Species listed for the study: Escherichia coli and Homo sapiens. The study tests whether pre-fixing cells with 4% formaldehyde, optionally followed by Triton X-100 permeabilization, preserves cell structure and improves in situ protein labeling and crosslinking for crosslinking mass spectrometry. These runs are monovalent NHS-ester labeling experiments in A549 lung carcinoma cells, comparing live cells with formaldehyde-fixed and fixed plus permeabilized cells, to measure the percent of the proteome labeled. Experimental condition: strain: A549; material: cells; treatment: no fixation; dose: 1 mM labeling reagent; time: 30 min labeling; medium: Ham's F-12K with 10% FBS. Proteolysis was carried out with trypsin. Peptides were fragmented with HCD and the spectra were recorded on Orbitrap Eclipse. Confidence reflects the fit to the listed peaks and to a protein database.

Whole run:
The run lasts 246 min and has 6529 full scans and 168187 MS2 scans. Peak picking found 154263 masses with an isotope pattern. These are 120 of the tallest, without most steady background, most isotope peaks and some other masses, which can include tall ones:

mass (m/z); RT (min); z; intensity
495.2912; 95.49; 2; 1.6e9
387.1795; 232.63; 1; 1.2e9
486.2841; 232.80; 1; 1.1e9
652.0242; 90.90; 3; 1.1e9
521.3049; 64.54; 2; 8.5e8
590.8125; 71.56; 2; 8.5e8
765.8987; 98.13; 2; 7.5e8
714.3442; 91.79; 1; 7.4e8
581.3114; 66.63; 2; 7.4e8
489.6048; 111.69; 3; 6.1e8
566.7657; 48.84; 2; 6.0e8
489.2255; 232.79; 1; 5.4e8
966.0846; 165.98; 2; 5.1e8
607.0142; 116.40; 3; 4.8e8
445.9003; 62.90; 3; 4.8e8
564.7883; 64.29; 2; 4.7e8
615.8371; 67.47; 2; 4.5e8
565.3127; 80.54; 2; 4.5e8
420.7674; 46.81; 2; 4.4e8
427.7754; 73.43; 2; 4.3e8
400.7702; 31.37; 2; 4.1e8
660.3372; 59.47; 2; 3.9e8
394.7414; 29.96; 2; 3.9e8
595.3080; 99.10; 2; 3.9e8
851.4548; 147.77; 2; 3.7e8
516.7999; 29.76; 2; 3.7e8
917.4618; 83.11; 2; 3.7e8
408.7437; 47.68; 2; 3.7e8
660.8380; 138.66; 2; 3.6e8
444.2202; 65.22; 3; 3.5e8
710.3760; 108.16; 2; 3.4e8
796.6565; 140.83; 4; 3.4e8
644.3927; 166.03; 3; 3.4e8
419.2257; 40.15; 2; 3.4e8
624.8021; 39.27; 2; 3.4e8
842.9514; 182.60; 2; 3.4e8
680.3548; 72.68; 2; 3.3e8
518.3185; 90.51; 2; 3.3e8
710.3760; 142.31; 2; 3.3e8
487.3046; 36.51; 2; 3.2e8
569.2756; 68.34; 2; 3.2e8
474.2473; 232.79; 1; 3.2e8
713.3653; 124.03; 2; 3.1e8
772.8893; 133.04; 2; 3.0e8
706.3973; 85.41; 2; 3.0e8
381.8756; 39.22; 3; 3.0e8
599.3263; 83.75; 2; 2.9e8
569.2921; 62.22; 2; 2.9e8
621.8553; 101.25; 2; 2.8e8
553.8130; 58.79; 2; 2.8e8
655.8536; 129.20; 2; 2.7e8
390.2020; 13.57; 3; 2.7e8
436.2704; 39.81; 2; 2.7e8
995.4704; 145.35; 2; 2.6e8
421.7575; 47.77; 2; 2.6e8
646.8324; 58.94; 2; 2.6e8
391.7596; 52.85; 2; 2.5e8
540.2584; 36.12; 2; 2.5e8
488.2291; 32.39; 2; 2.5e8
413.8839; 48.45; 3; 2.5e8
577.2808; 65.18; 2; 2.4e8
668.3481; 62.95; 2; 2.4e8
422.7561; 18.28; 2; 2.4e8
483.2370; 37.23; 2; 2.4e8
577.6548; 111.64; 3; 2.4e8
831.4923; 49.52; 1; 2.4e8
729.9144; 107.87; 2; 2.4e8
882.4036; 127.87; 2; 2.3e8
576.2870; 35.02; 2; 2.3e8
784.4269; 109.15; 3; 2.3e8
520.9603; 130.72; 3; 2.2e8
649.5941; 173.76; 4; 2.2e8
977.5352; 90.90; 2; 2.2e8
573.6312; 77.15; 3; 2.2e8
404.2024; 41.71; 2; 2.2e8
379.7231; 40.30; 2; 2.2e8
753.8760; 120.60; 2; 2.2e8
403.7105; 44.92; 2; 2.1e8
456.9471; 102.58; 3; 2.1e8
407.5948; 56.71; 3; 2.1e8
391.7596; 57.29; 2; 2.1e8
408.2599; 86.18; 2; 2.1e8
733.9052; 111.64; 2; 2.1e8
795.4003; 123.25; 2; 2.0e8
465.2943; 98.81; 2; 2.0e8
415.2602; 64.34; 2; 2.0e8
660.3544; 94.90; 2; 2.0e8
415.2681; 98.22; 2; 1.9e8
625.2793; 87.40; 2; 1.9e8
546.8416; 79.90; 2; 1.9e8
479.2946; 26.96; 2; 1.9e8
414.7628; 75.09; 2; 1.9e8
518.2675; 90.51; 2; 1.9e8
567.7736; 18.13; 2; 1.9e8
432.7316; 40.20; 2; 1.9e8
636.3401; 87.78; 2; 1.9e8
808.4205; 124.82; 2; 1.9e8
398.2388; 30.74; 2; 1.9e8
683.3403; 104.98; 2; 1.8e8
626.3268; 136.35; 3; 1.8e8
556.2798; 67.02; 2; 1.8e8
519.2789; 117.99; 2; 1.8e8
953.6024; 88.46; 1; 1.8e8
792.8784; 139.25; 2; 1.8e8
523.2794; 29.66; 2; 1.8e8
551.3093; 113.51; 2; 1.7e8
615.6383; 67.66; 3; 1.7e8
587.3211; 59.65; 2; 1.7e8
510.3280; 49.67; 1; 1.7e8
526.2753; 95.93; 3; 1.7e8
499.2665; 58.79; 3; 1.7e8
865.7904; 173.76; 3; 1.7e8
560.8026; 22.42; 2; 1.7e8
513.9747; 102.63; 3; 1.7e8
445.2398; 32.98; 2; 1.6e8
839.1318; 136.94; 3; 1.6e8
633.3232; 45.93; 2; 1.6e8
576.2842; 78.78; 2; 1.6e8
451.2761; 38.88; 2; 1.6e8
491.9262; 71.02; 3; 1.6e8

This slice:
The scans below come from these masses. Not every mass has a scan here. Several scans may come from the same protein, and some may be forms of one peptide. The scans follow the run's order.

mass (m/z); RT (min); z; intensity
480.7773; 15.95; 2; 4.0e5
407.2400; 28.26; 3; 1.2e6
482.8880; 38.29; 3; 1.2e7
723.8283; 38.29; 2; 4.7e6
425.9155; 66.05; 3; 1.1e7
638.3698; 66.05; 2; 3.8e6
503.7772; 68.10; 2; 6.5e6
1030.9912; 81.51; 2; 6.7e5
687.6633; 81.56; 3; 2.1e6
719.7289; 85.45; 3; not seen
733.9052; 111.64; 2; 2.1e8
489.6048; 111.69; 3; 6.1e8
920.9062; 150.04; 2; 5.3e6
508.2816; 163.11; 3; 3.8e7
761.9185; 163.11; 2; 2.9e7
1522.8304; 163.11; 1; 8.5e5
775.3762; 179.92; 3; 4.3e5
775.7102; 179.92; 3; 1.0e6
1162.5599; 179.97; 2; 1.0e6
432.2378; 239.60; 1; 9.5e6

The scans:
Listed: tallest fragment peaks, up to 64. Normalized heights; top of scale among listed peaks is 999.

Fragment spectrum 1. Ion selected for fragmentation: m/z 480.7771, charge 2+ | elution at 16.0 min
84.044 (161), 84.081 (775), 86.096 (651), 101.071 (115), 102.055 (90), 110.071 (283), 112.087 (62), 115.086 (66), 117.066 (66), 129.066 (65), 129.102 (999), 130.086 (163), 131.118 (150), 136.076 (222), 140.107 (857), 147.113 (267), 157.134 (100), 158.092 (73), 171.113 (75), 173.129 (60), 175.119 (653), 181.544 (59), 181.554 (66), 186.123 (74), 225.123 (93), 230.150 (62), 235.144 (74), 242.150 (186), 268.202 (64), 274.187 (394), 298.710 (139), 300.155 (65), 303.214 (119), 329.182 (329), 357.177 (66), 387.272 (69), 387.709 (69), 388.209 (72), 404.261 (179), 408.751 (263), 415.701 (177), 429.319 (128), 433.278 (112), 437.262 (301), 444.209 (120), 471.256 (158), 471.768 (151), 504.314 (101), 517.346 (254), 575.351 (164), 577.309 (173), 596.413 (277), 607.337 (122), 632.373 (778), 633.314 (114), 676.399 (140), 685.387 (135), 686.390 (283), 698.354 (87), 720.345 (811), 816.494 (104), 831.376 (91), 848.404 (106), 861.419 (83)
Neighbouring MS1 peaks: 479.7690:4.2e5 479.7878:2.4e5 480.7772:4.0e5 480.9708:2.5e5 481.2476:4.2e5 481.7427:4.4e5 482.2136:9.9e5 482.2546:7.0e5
Peak assignments: 84.081 is imm. K-NH3 | 86.096 is imm. L/I | 112.087 is imm. R-NH3 | 117.066 is a2 | 158.092 is y1-NH3 | 175.119 is y1 | 303.214 is y2 | 329.182 is b3 | 357.177 is GK[Propionyl]D internal | 404.261 is y3 | 408.751 is y6++ | 437.262 is y7++ | 444.209 is b4 | 471.768 is p-H2O++ | 517.346 is y4 | 632.373 is y5 | 816.494 is y6
Match: SGK[Propionyl]DLTKR
ID confidence: good, 90%
Protein: Protein SET (SET, Q01105)

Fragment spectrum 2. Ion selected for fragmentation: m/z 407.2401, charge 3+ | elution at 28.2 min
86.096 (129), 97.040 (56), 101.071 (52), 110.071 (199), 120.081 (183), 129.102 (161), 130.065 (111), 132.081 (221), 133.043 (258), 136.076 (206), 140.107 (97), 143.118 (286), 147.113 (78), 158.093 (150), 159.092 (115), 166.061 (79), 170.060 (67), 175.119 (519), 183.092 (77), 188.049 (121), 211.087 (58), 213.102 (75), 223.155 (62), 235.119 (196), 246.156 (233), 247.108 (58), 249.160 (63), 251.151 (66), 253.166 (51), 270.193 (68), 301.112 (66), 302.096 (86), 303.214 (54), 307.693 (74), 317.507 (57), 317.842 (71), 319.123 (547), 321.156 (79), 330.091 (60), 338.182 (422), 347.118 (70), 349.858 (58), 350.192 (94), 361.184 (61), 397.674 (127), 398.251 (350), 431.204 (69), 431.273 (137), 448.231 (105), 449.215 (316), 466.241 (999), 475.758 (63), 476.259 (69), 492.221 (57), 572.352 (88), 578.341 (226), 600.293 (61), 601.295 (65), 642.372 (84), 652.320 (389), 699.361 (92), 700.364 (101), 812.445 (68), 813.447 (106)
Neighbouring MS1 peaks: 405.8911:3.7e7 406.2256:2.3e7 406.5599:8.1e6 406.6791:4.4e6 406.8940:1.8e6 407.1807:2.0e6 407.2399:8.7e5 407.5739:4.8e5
Peak assignments: 86.096 is imm. L/I | 101.071 is imm. Q | 120.081 is imm. F | 158.093 is y1-NH3 | 175.119 is y1 | 253.166 is b2-NH3 | 270.193 is b2 | 303.214 is y2 | 398.251 is b3 | 431.273 is y3 | 578.341 is y4 | 642.372 is b5
Match: LRQPFFQKR
ID confidence: firm, 99%
Protein: Protein SET (SET, Q01105) (or a close relative)

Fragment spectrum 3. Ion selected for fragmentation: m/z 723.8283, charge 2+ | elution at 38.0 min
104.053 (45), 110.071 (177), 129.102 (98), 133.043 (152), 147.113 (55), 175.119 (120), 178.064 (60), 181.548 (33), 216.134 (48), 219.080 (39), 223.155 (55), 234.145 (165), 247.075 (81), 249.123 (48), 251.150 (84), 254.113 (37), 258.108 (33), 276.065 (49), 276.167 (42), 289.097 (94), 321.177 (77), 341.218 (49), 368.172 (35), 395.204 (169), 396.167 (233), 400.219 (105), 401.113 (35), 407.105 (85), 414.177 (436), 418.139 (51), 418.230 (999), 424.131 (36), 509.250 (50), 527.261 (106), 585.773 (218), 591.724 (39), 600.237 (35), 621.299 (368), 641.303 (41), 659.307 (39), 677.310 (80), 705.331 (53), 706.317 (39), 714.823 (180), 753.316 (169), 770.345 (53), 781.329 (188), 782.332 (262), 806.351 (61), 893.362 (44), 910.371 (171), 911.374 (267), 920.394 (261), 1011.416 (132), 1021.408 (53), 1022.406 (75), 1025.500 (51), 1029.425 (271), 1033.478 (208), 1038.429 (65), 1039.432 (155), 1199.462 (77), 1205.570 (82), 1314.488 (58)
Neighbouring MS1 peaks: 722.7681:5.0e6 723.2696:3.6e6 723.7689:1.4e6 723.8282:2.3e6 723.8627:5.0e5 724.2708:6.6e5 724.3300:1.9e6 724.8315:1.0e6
Peak assignments: 110.071 is imm. H | 129.102 is y1-H2O | 147.113 is y1 | 216.134 is y2-H2O | 223.155 is HL-CO internal | 234.145 is y2 | 249.123 is a2 | 251.150 is HL internal | 321.177 is y3 | 396.167 is b3-H2O | 400.219 is y4-H2O | 414.177 is b3 | 418.230 is y4 | 509.250 is b4-H2O | 527.261 is b4 | 585.773 is y11++ | 641.303 is b5 | 659.307 is y12++ | 677.310 is y7 | 714.823 is p-H2O++ | 753.316 is b6-NH3 | 770.345 is b6 | 806.351 is y8 | 920.394 is y9 | 1011.416 is b9-H2O | 1029.425 is b9 | 1033.478 is y10
Match: EFHLNESGDPSSK
ID confidence: firm, 99%
Protein: Protein SET (SET, Q01105) (or a close relative)
Further peaks fit a co-eluting peptide: MDC[Carbamidomethyl]QEC[Carbamidomethyl]PEGYR [z=2] - 175.119 is y1 | 247.075 is b2 | 395.204 is y3 | 407.105 is b3 | 621.299 is y5 | 781.329 is y6 | 910.371 is y7 | 1038.429 is y8

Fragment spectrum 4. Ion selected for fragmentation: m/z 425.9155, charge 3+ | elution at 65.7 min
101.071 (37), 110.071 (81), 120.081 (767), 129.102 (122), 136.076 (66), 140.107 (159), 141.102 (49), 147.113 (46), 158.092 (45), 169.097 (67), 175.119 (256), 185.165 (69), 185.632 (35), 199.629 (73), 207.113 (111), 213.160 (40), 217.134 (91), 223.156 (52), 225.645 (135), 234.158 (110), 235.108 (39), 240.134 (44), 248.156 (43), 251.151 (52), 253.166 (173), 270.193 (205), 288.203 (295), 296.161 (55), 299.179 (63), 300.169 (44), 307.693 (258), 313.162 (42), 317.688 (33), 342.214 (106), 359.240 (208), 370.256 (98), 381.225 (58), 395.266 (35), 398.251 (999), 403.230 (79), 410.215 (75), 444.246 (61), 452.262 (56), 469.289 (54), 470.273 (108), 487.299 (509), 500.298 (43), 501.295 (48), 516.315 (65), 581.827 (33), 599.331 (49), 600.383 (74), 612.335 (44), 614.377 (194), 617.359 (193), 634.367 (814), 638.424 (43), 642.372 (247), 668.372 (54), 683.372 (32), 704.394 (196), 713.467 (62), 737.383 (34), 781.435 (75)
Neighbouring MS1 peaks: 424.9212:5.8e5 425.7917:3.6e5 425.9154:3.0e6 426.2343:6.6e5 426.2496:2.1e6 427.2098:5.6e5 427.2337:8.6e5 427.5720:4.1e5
Compared with scan 2, this peptide measures about 56.03 Da heavier. Recurring here: scan 2's b2, b3, b5 and y1. Moved by the same mass: scan 2's y2 to 359.240, y3 to 487.299, y4 to 634.367.
Peak assignments: 101.071 is imm. Q | 120.081 is imm. F | 158.092 is y1-NH3 | 175.119 is y1 | 199.629 is b3++ | 248.156 is b4++ | 253.166 is b2-NH3 | 270.193 is b2 | 317.688 is y4++ | 342.214 is y2-NH3 | 359.240 is y2 | 370.256 is a3 | 381.225 is b3-NH3 | 398.251 is b3 | 469.289 is y3-H2O | 470.273 is y3-NH3 | 487.299 is y3 | 581.827 is y8++ | 614.377 is a5 | 634.367 is y4 | 642.372 is b5 | 781.435 is y5
Match: LRQPFFQK[Propionyl]R
ID confidence: good, 90%
Protein: Protein SET (SET, Q01105) (or a close relative)

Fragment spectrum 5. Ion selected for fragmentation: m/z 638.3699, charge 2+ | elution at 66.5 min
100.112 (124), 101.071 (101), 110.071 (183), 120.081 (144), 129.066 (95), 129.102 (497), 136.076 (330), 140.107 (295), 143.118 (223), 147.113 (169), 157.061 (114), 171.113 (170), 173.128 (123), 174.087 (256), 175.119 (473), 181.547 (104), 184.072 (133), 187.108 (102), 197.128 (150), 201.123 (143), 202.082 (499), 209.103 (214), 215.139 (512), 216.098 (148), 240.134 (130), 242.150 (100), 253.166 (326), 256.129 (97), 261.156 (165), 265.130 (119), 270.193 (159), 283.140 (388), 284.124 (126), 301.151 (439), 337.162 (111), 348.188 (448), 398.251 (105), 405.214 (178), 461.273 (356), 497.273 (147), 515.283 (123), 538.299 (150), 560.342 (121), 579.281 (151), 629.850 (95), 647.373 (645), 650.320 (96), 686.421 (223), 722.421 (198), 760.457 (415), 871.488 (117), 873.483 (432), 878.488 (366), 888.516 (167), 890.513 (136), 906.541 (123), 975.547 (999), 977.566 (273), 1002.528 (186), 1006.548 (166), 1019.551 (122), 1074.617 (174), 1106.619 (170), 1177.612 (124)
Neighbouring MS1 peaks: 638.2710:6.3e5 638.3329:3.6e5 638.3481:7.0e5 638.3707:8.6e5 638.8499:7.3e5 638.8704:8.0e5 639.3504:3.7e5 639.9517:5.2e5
Peak assignments: 101.071 is imm. Q | 120.081 is imm. F | 175.119 is y1 | 253.166 is b2-NH3 | 270.193 is b2 | 398.251 is b3 | 629.850 is p-NH3++ | 878.488 is y6 | 1006.548 is y7
Match: LRQPFFQK[Propionyl]R
ID confidence: speculative, 35%
Protein: Protein SET (SET, Q01105) (or a close relative), if the peptide is right

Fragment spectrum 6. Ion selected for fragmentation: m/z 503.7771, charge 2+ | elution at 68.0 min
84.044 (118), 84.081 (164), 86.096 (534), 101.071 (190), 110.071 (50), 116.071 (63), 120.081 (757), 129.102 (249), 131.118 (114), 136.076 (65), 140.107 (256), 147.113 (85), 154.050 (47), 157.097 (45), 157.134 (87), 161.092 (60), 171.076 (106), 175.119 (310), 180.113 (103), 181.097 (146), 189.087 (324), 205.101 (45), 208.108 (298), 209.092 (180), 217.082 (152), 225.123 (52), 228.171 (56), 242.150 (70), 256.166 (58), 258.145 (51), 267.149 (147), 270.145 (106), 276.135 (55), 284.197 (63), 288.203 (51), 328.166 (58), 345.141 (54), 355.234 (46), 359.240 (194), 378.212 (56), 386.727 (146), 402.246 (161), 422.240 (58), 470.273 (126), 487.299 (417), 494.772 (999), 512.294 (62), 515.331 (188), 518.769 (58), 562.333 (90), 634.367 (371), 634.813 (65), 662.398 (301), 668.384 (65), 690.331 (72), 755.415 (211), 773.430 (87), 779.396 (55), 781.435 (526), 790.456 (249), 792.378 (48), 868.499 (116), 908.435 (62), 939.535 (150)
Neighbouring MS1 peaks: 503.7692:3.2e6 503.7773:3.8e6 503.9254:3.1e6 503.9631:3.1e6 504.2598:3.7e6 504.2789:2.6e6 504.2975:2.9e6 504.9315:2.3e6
Against scan 4, this peptide measures about 269.19 Da lighter. Shared peaks include that scan's y1, y2, y3, y4 and y5.
Peak assignments: 84.044 is imm. Q-NH3 | 101.071 is a1 | 120.081 is imm. F | 175.119 is y1 | 208.108 is b2-H2O | 209.092 is b2-NH3 | 276.135 is FQ internal | 359.240 is y2 | 470.273 is y3-NH3 | 487.299 is y3 | 494.772 is p-H2O++ | 634.367 is y4 | 781.435 is y5
Match: QPFFQK[Propionyl]R
ID confidence: good, 90%
Protein: Protein SET (SET, Q01105) (or a close relative)

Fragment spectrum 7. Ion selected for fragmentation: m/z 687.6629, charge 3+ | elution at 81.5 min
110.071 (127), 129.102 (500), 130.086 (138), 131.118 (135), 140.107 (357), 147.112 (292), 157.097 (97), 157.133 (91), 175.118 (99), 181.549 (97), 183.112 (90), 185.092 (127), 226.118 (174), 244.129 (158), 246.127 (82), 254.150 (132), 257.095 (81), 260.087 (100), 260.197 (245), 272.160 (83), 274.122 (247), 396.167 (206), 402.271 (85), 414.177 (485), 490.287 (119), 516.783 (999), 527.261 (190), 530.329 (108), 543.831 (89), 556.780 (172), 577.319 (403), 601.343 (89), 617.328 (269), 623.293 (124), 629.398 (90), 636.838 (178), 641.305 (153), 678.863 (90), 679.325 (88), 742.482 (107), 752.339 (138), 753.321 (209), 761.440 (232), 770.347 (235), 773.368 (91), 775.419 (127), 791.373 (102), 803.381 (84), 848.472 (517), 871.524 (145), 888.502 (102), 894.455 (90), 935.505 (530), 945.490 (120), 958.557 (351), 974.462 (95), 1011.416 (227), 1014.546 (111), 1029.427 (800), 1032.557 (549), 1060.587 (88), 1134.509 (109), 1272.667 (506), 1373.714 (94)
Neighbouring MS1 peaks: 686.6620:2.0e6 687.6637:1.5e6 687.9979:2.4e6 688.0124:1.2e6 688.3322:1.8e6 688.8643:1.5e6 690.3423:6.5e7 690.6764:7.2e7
Compared with scan 3, this peptide measures about 614.32 Da heavier. Recurring here: scan 3's b3, b4, b5, b6, b9 and y1. Moved by the same mass: scan 3's y2 to 848.472 (y7 here), y3 to 935.505 (y8 here), y4 to 1032.557 (y9 here).
Peak assignments: 110.071 is imm. H | 129.102 is y1-H2O | 130.086 is y1-NH3 | 147.112 is y1 | 157.097 is PS-CO internal | 185.092 is PS internal | 254.150 is SK[Propionyl]-H2O internal | 260.087 is SGD internal | 260.197 is y2 | 272.160 is SK[Propionyl] internal | 396.167 is b3-H2O | 414.177 is b3 | 490.287 is y4 | 516.783 is y9++ | 527.261 is b4 | 577.319 is y5 | 623.293 is b5-H2O | 641.305 is b5 | 752.339 is b6-H2O | 753.321 is b6-NH3 | 761.440 is y6 | 770.347 is b6 | 848.472 is y7 | 935.505 is y8 | 1011.416 is b9-H2O | 1014.546 is y9-H2O | 1029.427 is b9 | 1032.557 is y9
Match: EFHLNESGDPSSK[Propionyl]STEIK
ID confidence: good, 90%
Protein: Protein SET (SET, Q01105)

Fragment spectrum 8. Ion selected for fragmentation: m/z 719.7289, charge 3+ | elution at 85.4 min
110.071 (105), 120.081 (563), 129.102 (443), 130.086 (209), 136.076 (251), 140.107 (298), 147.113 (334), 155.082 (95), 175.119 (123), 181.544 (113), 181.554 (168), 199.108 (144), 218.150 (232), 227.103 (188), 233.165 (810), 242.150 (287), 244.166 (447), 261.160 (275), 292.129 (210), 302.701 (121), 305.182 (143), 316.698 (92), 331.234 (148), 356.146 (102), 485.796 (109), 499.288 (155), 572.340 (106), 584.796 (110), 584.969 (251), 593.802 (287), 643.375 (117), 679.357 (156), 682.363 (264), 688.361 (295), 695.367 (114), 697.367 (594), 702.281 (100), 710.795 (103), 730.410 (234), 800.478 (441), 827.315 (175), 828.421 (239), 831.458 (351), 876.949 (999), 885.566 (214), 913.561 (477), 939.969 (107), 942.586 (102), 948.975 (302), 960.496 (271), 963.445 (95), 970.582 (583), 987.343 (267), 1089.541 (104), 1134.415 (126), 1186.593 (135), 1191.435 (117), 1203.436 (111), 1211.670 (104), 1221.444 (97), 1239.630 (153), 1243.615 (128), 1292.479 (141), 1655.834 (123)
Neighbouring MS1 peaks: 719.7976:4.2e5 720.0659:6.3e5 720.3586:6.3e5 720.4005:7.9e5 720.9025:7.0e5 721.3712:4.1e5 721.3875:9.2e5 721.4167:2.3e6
Peak assignments: 129.102 is y1-H2O | 130.086 is y1-NH3 | 147.113 is y1 | 242.150 is ALG internal | 244.166 is y2 | 316.698 is b5++ | 356.146 is PEE internal | 485.796 is b9++ | 572.340 is y6 | 584.796 is y12-H2O++ | 593.802 is y12++ | 643.375 is y7 | 730.410 is y8 | 800.478 is b7 | 831.458 is y9 | 885.566 is a8 | 913.561 is b8 | 942.586 is a9 | 960.496 is y10 | 970.582 is b9 | 1089.541 is y11 | 1186.593 is y12 | 1243.615 is y13
Match: K[Propionyl]PRPPPALGPEETSASAGLPK via the M+1 peak
ID confidence: fair, 70%
Other possibilities: [Propionyl]-KPRPPPALGPEETSASAGLPK via the M+1 peak (speculative, 5%)
Protein: Protein SET (SET, Q01105), if the peptide is right

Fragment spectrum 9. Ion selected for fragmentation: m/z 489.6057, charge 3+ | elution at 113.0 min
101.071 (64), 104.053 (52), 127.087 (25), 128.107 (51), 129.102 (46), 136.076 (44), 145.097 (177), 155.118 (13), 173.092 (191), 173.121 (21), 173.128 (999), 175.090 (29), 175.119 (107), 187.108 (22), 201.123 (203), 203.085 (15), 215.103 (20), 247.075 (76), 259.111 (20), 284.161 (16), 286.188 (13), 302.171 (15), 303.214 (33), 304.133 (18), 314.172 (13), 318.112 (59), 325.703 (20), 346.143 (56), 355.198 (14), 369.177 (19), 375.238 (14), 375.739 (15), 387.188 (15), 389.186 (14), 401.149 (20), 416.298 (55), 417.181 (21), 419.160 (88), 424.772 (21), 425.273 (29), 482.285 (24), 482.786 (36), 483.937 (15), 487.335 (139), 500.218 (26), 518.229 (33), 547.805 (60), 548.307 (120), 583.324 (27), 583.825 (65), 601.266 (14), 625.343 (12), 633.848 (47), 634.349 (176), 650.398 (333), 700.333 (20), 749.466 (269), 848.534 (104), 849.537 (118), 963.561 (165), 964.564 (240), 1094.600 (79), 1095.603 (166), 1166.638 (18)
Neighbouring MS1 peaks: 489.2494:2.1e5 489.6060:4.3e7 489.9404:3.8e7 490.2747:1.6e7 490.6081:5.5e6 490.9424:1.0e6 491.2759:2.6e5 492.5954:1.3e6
Peak assignments: 104.053 is imm. M | 136.076 is imm. Y | 145.097 is TA-CO internal | 173.092 is TA internal | 173.128 is a2 | 175.090 is AM-CO internal | 175.119 is y1 | 187.108 is DV-CO internal | 201.123 is b2 | 203.085 is AM internal | 215.103 is DV internal | 247.075 is MD internal | 284.161 is b3-H2O | 286.188 is y2-NH3 | 302.171 is b3 | 303.214 is y2 | 304.133 is TAM internal | 314.172 is DVV internal | 318.112 is AMD internal | 325.703 is y5++ | 346.143 is MDV internal | 355.198 is b4-H2O | 375.238 is y6++ | 416.298 is y3 | 417.181 is AMDV internal | 419.160 is TAMD internal | 424.772 is y7++ | 482.285 is y8++ | 487.335 is y4 | 547.805 is y9++ | 583.324 is y10++ | 601.266 is b6-H2O | 633.848 is y11++ | 650.398 is y5 | 700.333 is b7-H2O | 749.466 is y6 | 848.534 is y7 | 963.561 is y8 | 1094.600 is y9
Match: TVTAMDVVYALKR
ID confidence: firm, 99%
Protein: Histone H4 (H4C1, P62805)

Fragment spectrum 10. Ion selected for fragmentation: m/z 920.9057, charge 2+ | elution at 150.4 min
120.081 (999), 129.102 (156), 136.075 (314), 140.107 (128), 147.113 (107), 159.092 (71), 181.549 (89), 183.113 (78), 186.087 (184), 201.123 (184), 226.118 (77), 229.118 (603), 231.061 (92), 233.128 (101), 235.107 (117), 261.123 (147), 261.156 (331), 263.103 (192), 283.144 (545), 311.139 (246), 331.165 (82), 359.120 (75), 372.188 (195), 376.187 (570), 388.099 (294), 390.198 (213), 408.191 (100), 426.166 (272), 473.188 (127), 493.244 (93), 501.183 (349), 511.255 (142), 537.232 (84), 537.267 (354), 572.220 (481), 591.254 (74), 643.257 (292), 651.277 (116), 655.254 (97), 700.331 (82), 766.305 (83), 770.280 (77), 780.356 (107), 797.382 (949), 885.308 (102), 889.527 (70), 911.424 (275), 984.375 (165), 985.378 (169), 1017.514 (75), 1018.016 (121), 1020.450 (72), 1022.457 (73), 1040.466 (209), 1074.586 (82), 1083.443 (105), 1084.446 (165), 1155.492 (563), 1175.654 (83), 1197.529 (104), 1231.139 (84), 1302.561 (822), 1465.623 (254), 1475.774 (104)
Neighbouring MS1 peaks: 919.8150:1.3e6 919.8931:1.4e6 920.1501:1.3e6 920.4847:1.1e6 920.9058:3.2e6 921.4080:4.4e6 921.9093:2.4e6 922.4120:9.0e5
Peak assignments: 120.081 is imm. F | 129.102 is y1-H2O | 136.075 is imm. Y | 147.113 is y1 | 201.123 is a2 | 229.118 is b2 | 233.128 is PY-CO internal | 235.107 is DF-CO internal | 261.123 is PY internal | 261.156 is y2 | 263.103 is DF internal | 283.144 is FY-CO internal | 311.139 is FY internal | 359.120 is DEN internal | 372.188 is y3-H2O | 376.187 is b3 | 390.198 is y3 | 408.191 is PYF internal | 426.166 is DFY internal | 537.232 is PYFE internal | 537.267 is y4 | 651.277 is PYFEN internal | 700.331 is y5 | 780.356 is y6-NH3 | 797.382 is y6 | 911.424 is y7 | 1022.457 is y8-H2O | 1040.466 is y8 | 1155.492 is y9 | 1302.561 is y10 | 1465.623 is y11
Match: IDFYFDENPYFENK
ID confidence: firm, 99%
Protein: Protein SET (SET, Q01105) (or a close relative)

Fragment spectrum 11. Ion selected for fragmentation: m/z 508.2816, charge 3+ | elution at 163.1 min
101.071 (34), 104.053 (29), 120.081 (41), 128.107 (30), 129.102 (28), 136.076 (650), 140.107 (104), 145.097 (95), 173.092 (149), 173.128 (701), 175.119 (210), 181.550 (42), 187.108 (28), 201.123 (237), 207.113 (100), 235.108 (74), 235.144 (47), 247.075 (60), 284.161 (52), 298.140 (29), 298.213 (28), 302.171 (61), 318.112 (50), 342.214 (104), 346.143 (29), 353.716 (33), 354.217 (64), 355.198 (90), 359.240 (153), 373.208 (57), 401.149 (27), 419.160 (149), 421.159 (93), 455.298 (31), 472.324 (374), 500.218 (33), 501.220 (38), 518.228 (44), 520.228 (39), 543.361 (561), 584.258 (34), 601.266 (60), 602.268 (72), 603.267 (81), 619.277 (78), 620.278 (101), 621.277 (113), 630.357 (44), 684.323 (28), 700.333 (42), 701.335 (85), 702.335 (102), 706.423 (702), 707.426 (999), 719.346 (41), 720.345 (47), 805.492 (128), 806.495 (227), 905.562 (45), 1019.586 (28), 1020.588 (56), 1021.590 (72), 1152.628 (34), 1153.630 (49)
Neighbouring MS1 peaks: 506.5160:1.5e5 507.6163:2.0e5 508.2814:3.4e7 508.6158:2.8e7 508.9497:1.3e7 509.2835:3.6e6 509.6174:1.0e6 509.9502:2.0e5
Compared with scan 9, this peptide measures about 56.03 Da heavier. Shared peaks include that scan's b2, b3 and y1. Shifted by that mass, divided by the ion's charge: scan 9's y2 to 359.240, y3 to 472.324, y4 to 543.361, y5 to 706.423, y5++ to 353.716.
Peak assignments: 104.053 is imm. M | 136.076 is imm. Y | 145.097 is TA-CO internal | 173.092 is TA internal | 173.128 is a2 | 175.119 is y1 | 201.123 is b2 | 207.113 is YA-CO internal | 235.108 is YA internal | 247.075 is MD internal | 284.161 is b3-H2O | 298.213 is LK[Propionyl] internal | 302.171 is b3 | 318.112 is AMD internal | 342.214 is y2-NH3 | 346.143 is MDV internal | 353.716 is y5++ | 355.198 is b4-H2O | 359.240 is y2 | 373.208 is b4 | 419.160 is TAMD internal | 455.298 is y3-NH3 | 472.324 is y3 | 543.361 is y4 | 601.266 is b6-H2O | 619.277 is b6 | 700.333 is b7-H2O | 706.423 is y5 | 805.492 is y6 | 1019.586 is y8
Match: TVTAMDVVYALK[Propionyl]R
ID confidence: good, 90%
Protein: Histone H4 (H4C1, P62805)

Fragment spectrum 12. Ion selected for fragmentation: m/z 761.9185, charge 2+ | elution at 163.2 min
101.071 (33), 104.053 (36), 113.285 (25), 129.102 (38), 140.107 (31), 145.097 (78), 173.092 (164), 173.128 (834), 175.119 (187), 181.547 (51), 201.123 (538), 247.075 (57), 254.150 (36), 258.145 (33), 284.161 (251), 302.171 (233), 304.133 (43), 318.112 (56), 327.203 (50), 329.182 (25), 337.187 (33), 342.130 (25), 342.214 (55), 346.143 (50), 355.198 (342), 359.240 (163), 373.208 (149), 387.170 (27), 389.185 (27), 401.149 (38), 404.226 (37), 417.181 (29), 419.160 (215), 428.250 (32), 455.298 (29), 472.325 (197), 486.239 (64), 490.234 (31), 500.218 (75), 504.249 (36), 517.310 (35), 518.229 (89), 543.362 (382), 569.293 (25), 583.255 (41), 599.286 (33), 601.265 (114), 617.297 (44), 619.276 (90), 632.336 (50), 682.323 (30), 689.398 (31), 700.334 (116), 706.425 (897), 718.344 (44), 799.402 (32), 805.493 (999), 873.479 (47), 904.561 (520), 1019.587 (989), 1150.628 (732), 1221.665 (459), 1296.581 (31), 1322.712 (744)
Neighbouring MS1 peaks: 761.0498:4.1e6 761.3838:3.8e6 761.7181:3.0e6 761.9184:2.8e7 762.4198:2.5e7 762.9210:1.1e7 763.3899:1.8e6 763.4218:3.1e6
Same neutral mass as scan 11, in a different charge state and at about the same time. The peaks in common include that scan's b6, y1, y2, y3, y4, y5, y6 and y8.
Peak assignments: 104.053 is imm. M | 145.097 is TA-CO internal | 173.092 is TA internal | 173.128 is a2 | 175.119 is y1 | 201.123 is b2 | 247.075 is MD internal | 284.161 is b3-H2O | 302.171 is b3 | 304.133 is TAM internal | 318.112 is AMD internal | 342.214 is y2-NH3 | 346.143 is MDV internal | 355.198 is b4-H2O | 359.240 is y2 | 373.208 is b4 | 417.181 is AMDV internal | 419.160 is TAMD internal | 455.298 is y3-NH3 | 472.325 is y3 | 486.239 is b5-H2O | 504.249 is b5 | 543.362 is y4 | 601.265 is b6-H2O | 619.276 is b6 | 689.398 is y5-NH3 | 700.334 is b7-H2O | 706.425 is y5 | 718.344 is b7 | 799.402 is b8-H2O | 805.493 is y6 | 904.561 is y7 | 1019.587 is y8 | 1150.628 is y9 | 1221.665 is y10 | 1322.712 is y11
Match: TVTAMDVVYALK[Propionyl]R
ID confidence: good, 90%
Protein: Histone H4 (H4C1, P62805)

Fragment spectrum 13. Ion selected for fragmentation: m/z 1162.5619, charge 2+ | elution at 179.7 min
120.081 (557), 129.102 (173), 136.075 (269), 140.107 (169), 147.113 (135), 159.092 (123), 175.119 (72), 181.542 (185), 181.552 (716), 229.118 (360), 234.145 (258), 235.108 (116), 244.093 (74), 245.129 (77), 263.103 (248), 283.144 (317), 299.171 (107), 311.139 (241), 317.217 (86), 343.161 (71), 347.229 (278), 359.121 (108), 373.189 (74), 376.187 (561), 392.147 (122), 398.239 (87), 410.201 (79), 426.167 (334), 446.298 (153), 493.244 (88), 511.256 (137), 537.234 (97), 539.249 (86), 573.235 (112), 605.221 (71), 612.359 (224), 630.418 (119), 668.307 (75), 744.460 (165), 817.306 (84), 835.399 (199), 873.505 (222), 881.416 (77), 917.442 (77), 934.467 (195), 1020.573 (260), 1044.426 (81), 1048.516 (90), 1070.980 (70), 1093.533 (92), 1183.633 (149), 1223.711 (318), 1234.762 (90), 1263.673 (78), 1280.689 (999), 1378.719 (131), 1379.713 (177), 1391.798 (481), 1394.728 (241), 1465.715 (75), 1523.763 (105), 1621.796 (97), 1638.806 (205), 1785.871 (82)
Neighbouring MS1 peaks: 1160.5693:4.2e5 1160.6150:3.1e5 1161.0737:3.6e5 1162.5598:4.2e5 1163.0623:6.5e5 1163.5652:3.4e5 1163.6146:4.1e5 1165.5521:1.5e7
Relative to scan 10, this peptide measures about 483.31 Da heavier. Shared peaks include that scan's b2, b3 and y1. Shifted by that mass: that scan's y2 to 744.460 (y6 here), y3 to 873.505 (y7 here), y4 to 1020.573 (y8 here), y5 to 1183.633 (y9 here), y6 to 1280.689 (y10 here).
Peak assignments: 120.081 is imm. F | 129.102 is y1-H2O | 136.075 is imm. Y | 147.113 is y1 | 229.118 is b2 | 234.145 is y2 | 235.108 is DF-CO internal | 244.093 is EN internal | 263.103 is DF internal | 283.144 is FY-CO internal | 299.171 is NK[Propionyl] internal | 311.139 is FY internal | 347.229 is y3 | 359.121 is DEN internal | 376.187 is b3 | 392.147 is FDE internal | 398.239 is NK[Propionyl]V internal | 426.167 is DFY internal | 446.298 is y4 | 511.256 is a4 | 537.234 is PYFE internal | 539.249 is b4 | 573.235 is DFYF internal | 630.418 is y5 | 668.307 is b5-H2O | 744.460 is y6 | 835.399 is PYFENK[Propionyl] internal | 873.505 is y7 | 1020.573 is y8 | 1044.426 is b8 | 1183.633 is y9 | 1280.689 is y10 | 1394.728 is y11 | 1523.763 is y12 | 1638.806 is y13 | 1785.871 is y14
Match: IDFYFDENPYFENK[Propionyl]VLSK
ID confidence: good, 90%
Protein: Protein SET (SET, Q01105)

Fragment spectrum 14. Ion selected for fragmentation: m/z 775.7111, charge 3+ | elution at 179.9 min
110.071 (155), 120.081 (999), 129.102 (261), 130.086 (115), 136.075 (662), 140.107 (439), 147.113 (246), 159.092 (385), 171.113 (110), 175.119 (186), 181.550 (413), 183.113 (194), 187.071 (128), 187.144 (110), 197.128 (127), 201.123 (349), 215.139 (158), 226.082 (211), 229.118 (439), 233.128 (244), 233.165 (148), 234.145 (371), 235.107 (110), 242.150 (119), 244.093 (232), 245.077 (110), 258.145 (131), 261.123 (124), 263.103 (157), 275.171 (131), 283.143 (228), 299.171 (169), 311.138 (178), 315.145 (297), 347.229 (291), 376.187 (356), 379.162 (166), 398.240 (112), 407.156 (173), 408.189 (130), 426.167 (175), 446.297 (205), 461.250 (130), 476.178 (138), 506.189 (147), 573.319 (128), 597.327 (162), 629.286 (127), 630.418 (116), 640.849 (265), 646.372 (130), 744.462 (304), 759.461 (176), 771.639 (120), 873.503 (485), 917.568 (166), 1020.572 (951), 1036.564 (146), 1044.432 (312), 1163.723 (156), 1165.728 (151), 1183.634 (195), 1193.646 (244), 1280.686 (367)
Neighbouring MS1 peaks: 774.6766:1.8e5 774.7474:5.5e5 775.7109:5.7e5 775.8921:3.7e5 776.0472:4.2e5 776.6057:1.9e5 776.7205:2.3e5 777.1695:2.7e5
Peak assignments: 120.081 is imm. F | 129.102 is y1-H2O | 130.086 is y1-NH3 | 136.075 is imm. Y | 147.113 is y1 | 201.123 is a2 | 215.139 is y4-NH3++ | 226.082 is EN-H2O internal | 229.118 is b2 | 233.128 is PY-CO internal | 234.145 is y2 | 235.107 is DF-CO internal | 244.093 is EN internal | 245.077 is DE internal | 261.123 is PY internal | 263.103 is DF internal | 283.143 is FY-CO internal | 299.171 is NK[Propionyl] internal | 311.138 is FY internal | 347.229 is y3 | 376.187 is b3 | 398.240 is NK[Propionyl]V internal | 408.189 is PYF internal | 426.167 is DFY internal | 446.297 is y4 | 506.189 is FDEN internal | 630.418 is y5 | 640.849 is y10++ | 744.462 is y6 | 873.503 is y7 | 1020.572 is y8 | 1044.432 is b8 | 1183.634 is y9 | 1280.686 is y10
Match: IDFYFDENPYFENK[Propionyl]VLSK via the M+1 peak
ID confidence: good, 90%
Protein: Protein SET (SET, Q01105)

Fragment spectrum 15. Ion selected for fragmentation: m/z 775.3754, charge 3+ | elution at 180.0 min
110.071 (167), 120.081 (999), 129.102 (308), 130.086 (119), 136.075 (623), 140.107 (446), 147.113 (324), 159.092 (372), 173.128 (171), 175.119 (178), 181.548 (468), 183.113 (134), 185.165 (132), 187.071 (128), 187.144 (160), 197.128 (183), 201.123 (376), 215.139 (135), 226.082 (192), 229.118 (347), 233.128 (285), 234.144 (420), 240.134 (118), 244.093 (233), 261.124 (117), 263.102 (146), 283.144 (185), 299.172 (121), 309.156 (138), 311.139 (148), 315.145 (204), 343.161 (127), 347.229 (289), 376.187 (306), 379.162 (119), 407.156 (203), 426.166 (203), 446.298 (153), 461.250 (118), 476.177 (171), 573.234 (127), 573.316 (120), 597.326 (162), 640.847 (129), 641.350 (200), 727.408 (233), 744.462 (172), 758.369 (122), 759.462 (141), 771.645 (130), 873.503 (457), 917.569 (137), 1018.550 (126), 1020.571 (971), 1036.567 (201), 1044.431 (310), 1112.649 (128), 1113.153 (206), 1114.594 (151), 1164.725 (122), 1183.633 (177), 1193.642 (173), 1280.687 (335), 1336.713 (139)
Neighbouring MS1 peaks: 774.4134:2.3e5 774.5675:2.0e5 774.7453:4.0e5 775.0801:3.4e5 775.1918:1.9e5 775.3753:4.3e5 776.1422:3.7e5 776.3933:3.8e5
The same neutral mass as scan 13, at another charge and at about the same time. Recurring here: that scan's y2, y3, y4, y6, y7, y8, y9 and y10.
Peak assignments: 120.081 is imm. F | 129.102 is y1-H2O | 130.086 is y1-NH3 | 136.075 is imm. Y | 147.113 is y1 | 201.123 is a2 | 215.139 is y4-NH3++ | 226.082 is EN-H2O internal | 229.118 is b2 | 233.128 is PY-CO internal | 234.144 is y2 | 244.093 is EN internal | 261.124 is PY internal | 263.102 is DF internal | 283.144 is FY-CO internal | 299.172 is NK[Propionyl] internal | 311.139 is FY internal | 347.229 is y3 | 376.187 is b3 | 426.166 is DFY internal | 446.298 is y4 | 573.234 is DFYF internal | 640.847 is y10++ | 641.350 is y10++ 13C | 744.462 is y6 | 873.503 is y7 | 1020.571 is y8 | 1044.431 is b8 | 1183.633 is y9 | 1280.687 is y10
Match: IDFYFDENPYFENK[Propionyl]VLSK
ID confidence: good, 90%
Protein: Protein SET (SET, Q01105)

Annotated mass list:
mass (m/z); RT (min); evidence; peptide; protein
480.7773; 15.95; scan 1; SGK[Propionyl]DLTKR; SET
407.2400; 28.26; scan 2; LRQPFFQKR; SET (or a close relative)
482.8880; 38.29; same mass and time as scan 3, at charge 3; EFHLNESGDPSSK; SET (or a close relative)
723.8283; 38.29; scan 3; EFHLNESGDPSSK; SET (or a close relative)
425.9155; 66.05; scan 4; LRQPFFQK[Propionyl]R; SET (or a close relative)
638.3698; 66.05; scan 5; LRQPFFQK[Propionyl]R (only a guess); SET (or a close relative), if the peptide is right
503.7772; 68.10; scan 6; QPFFQK[Propionyl]R; SET (or a close relative)
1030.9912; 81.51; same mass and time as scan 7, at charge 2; EFHLNESGDPSSK[Propionyl]STEIK; SET
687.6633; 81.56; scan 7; EFHLNESGDPSSK[Propionyl]STEIK; SET
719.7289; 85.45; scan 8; K[Propionyl]PRPPPALGPEETSASAGLPK via the M+1 peak (uncertain); SET, if the peptide is right
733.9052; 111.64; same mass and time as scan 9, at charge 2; TVTAMDVVYALKR; H4C1
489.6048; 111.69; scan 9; TVTAMDVVYALKR; H4C1
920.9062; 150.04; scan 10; IDFYFDENPYFENK; SET (or a close relative)
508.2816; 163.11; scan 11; TVTAMDVVYALK[Propionyl]R; H4C1
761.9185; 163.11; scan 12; TVTAMDVVYALK[Propionyl]R; H4C1
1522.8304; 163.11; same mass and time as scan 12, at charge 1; TVTAMDVVYALK[Propionyl]R; H4C1
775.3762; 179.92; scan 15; IDFYFDENPYFENK[Propionyl]VLSK; SET
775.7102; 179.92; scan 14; IDFYFDENPYFENK[Propionyl]VLSK via the M+1 peak; SET
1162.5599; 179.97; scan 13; IDFYFDENPYFENK[Propionyl]VLSK; SET
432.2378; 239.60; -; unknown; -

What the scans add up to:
- Scans 1, 2, 3, 4, 6, 7, 10, 13, 14 and 15: 7 peptides of Protein SET (SET, Q01105). These scans cover residues 76-84, 137-172 and 175-182 of its 290 residues. 4 of the peptides could also come from a close relative. Scans 5 and 8 may belong here too.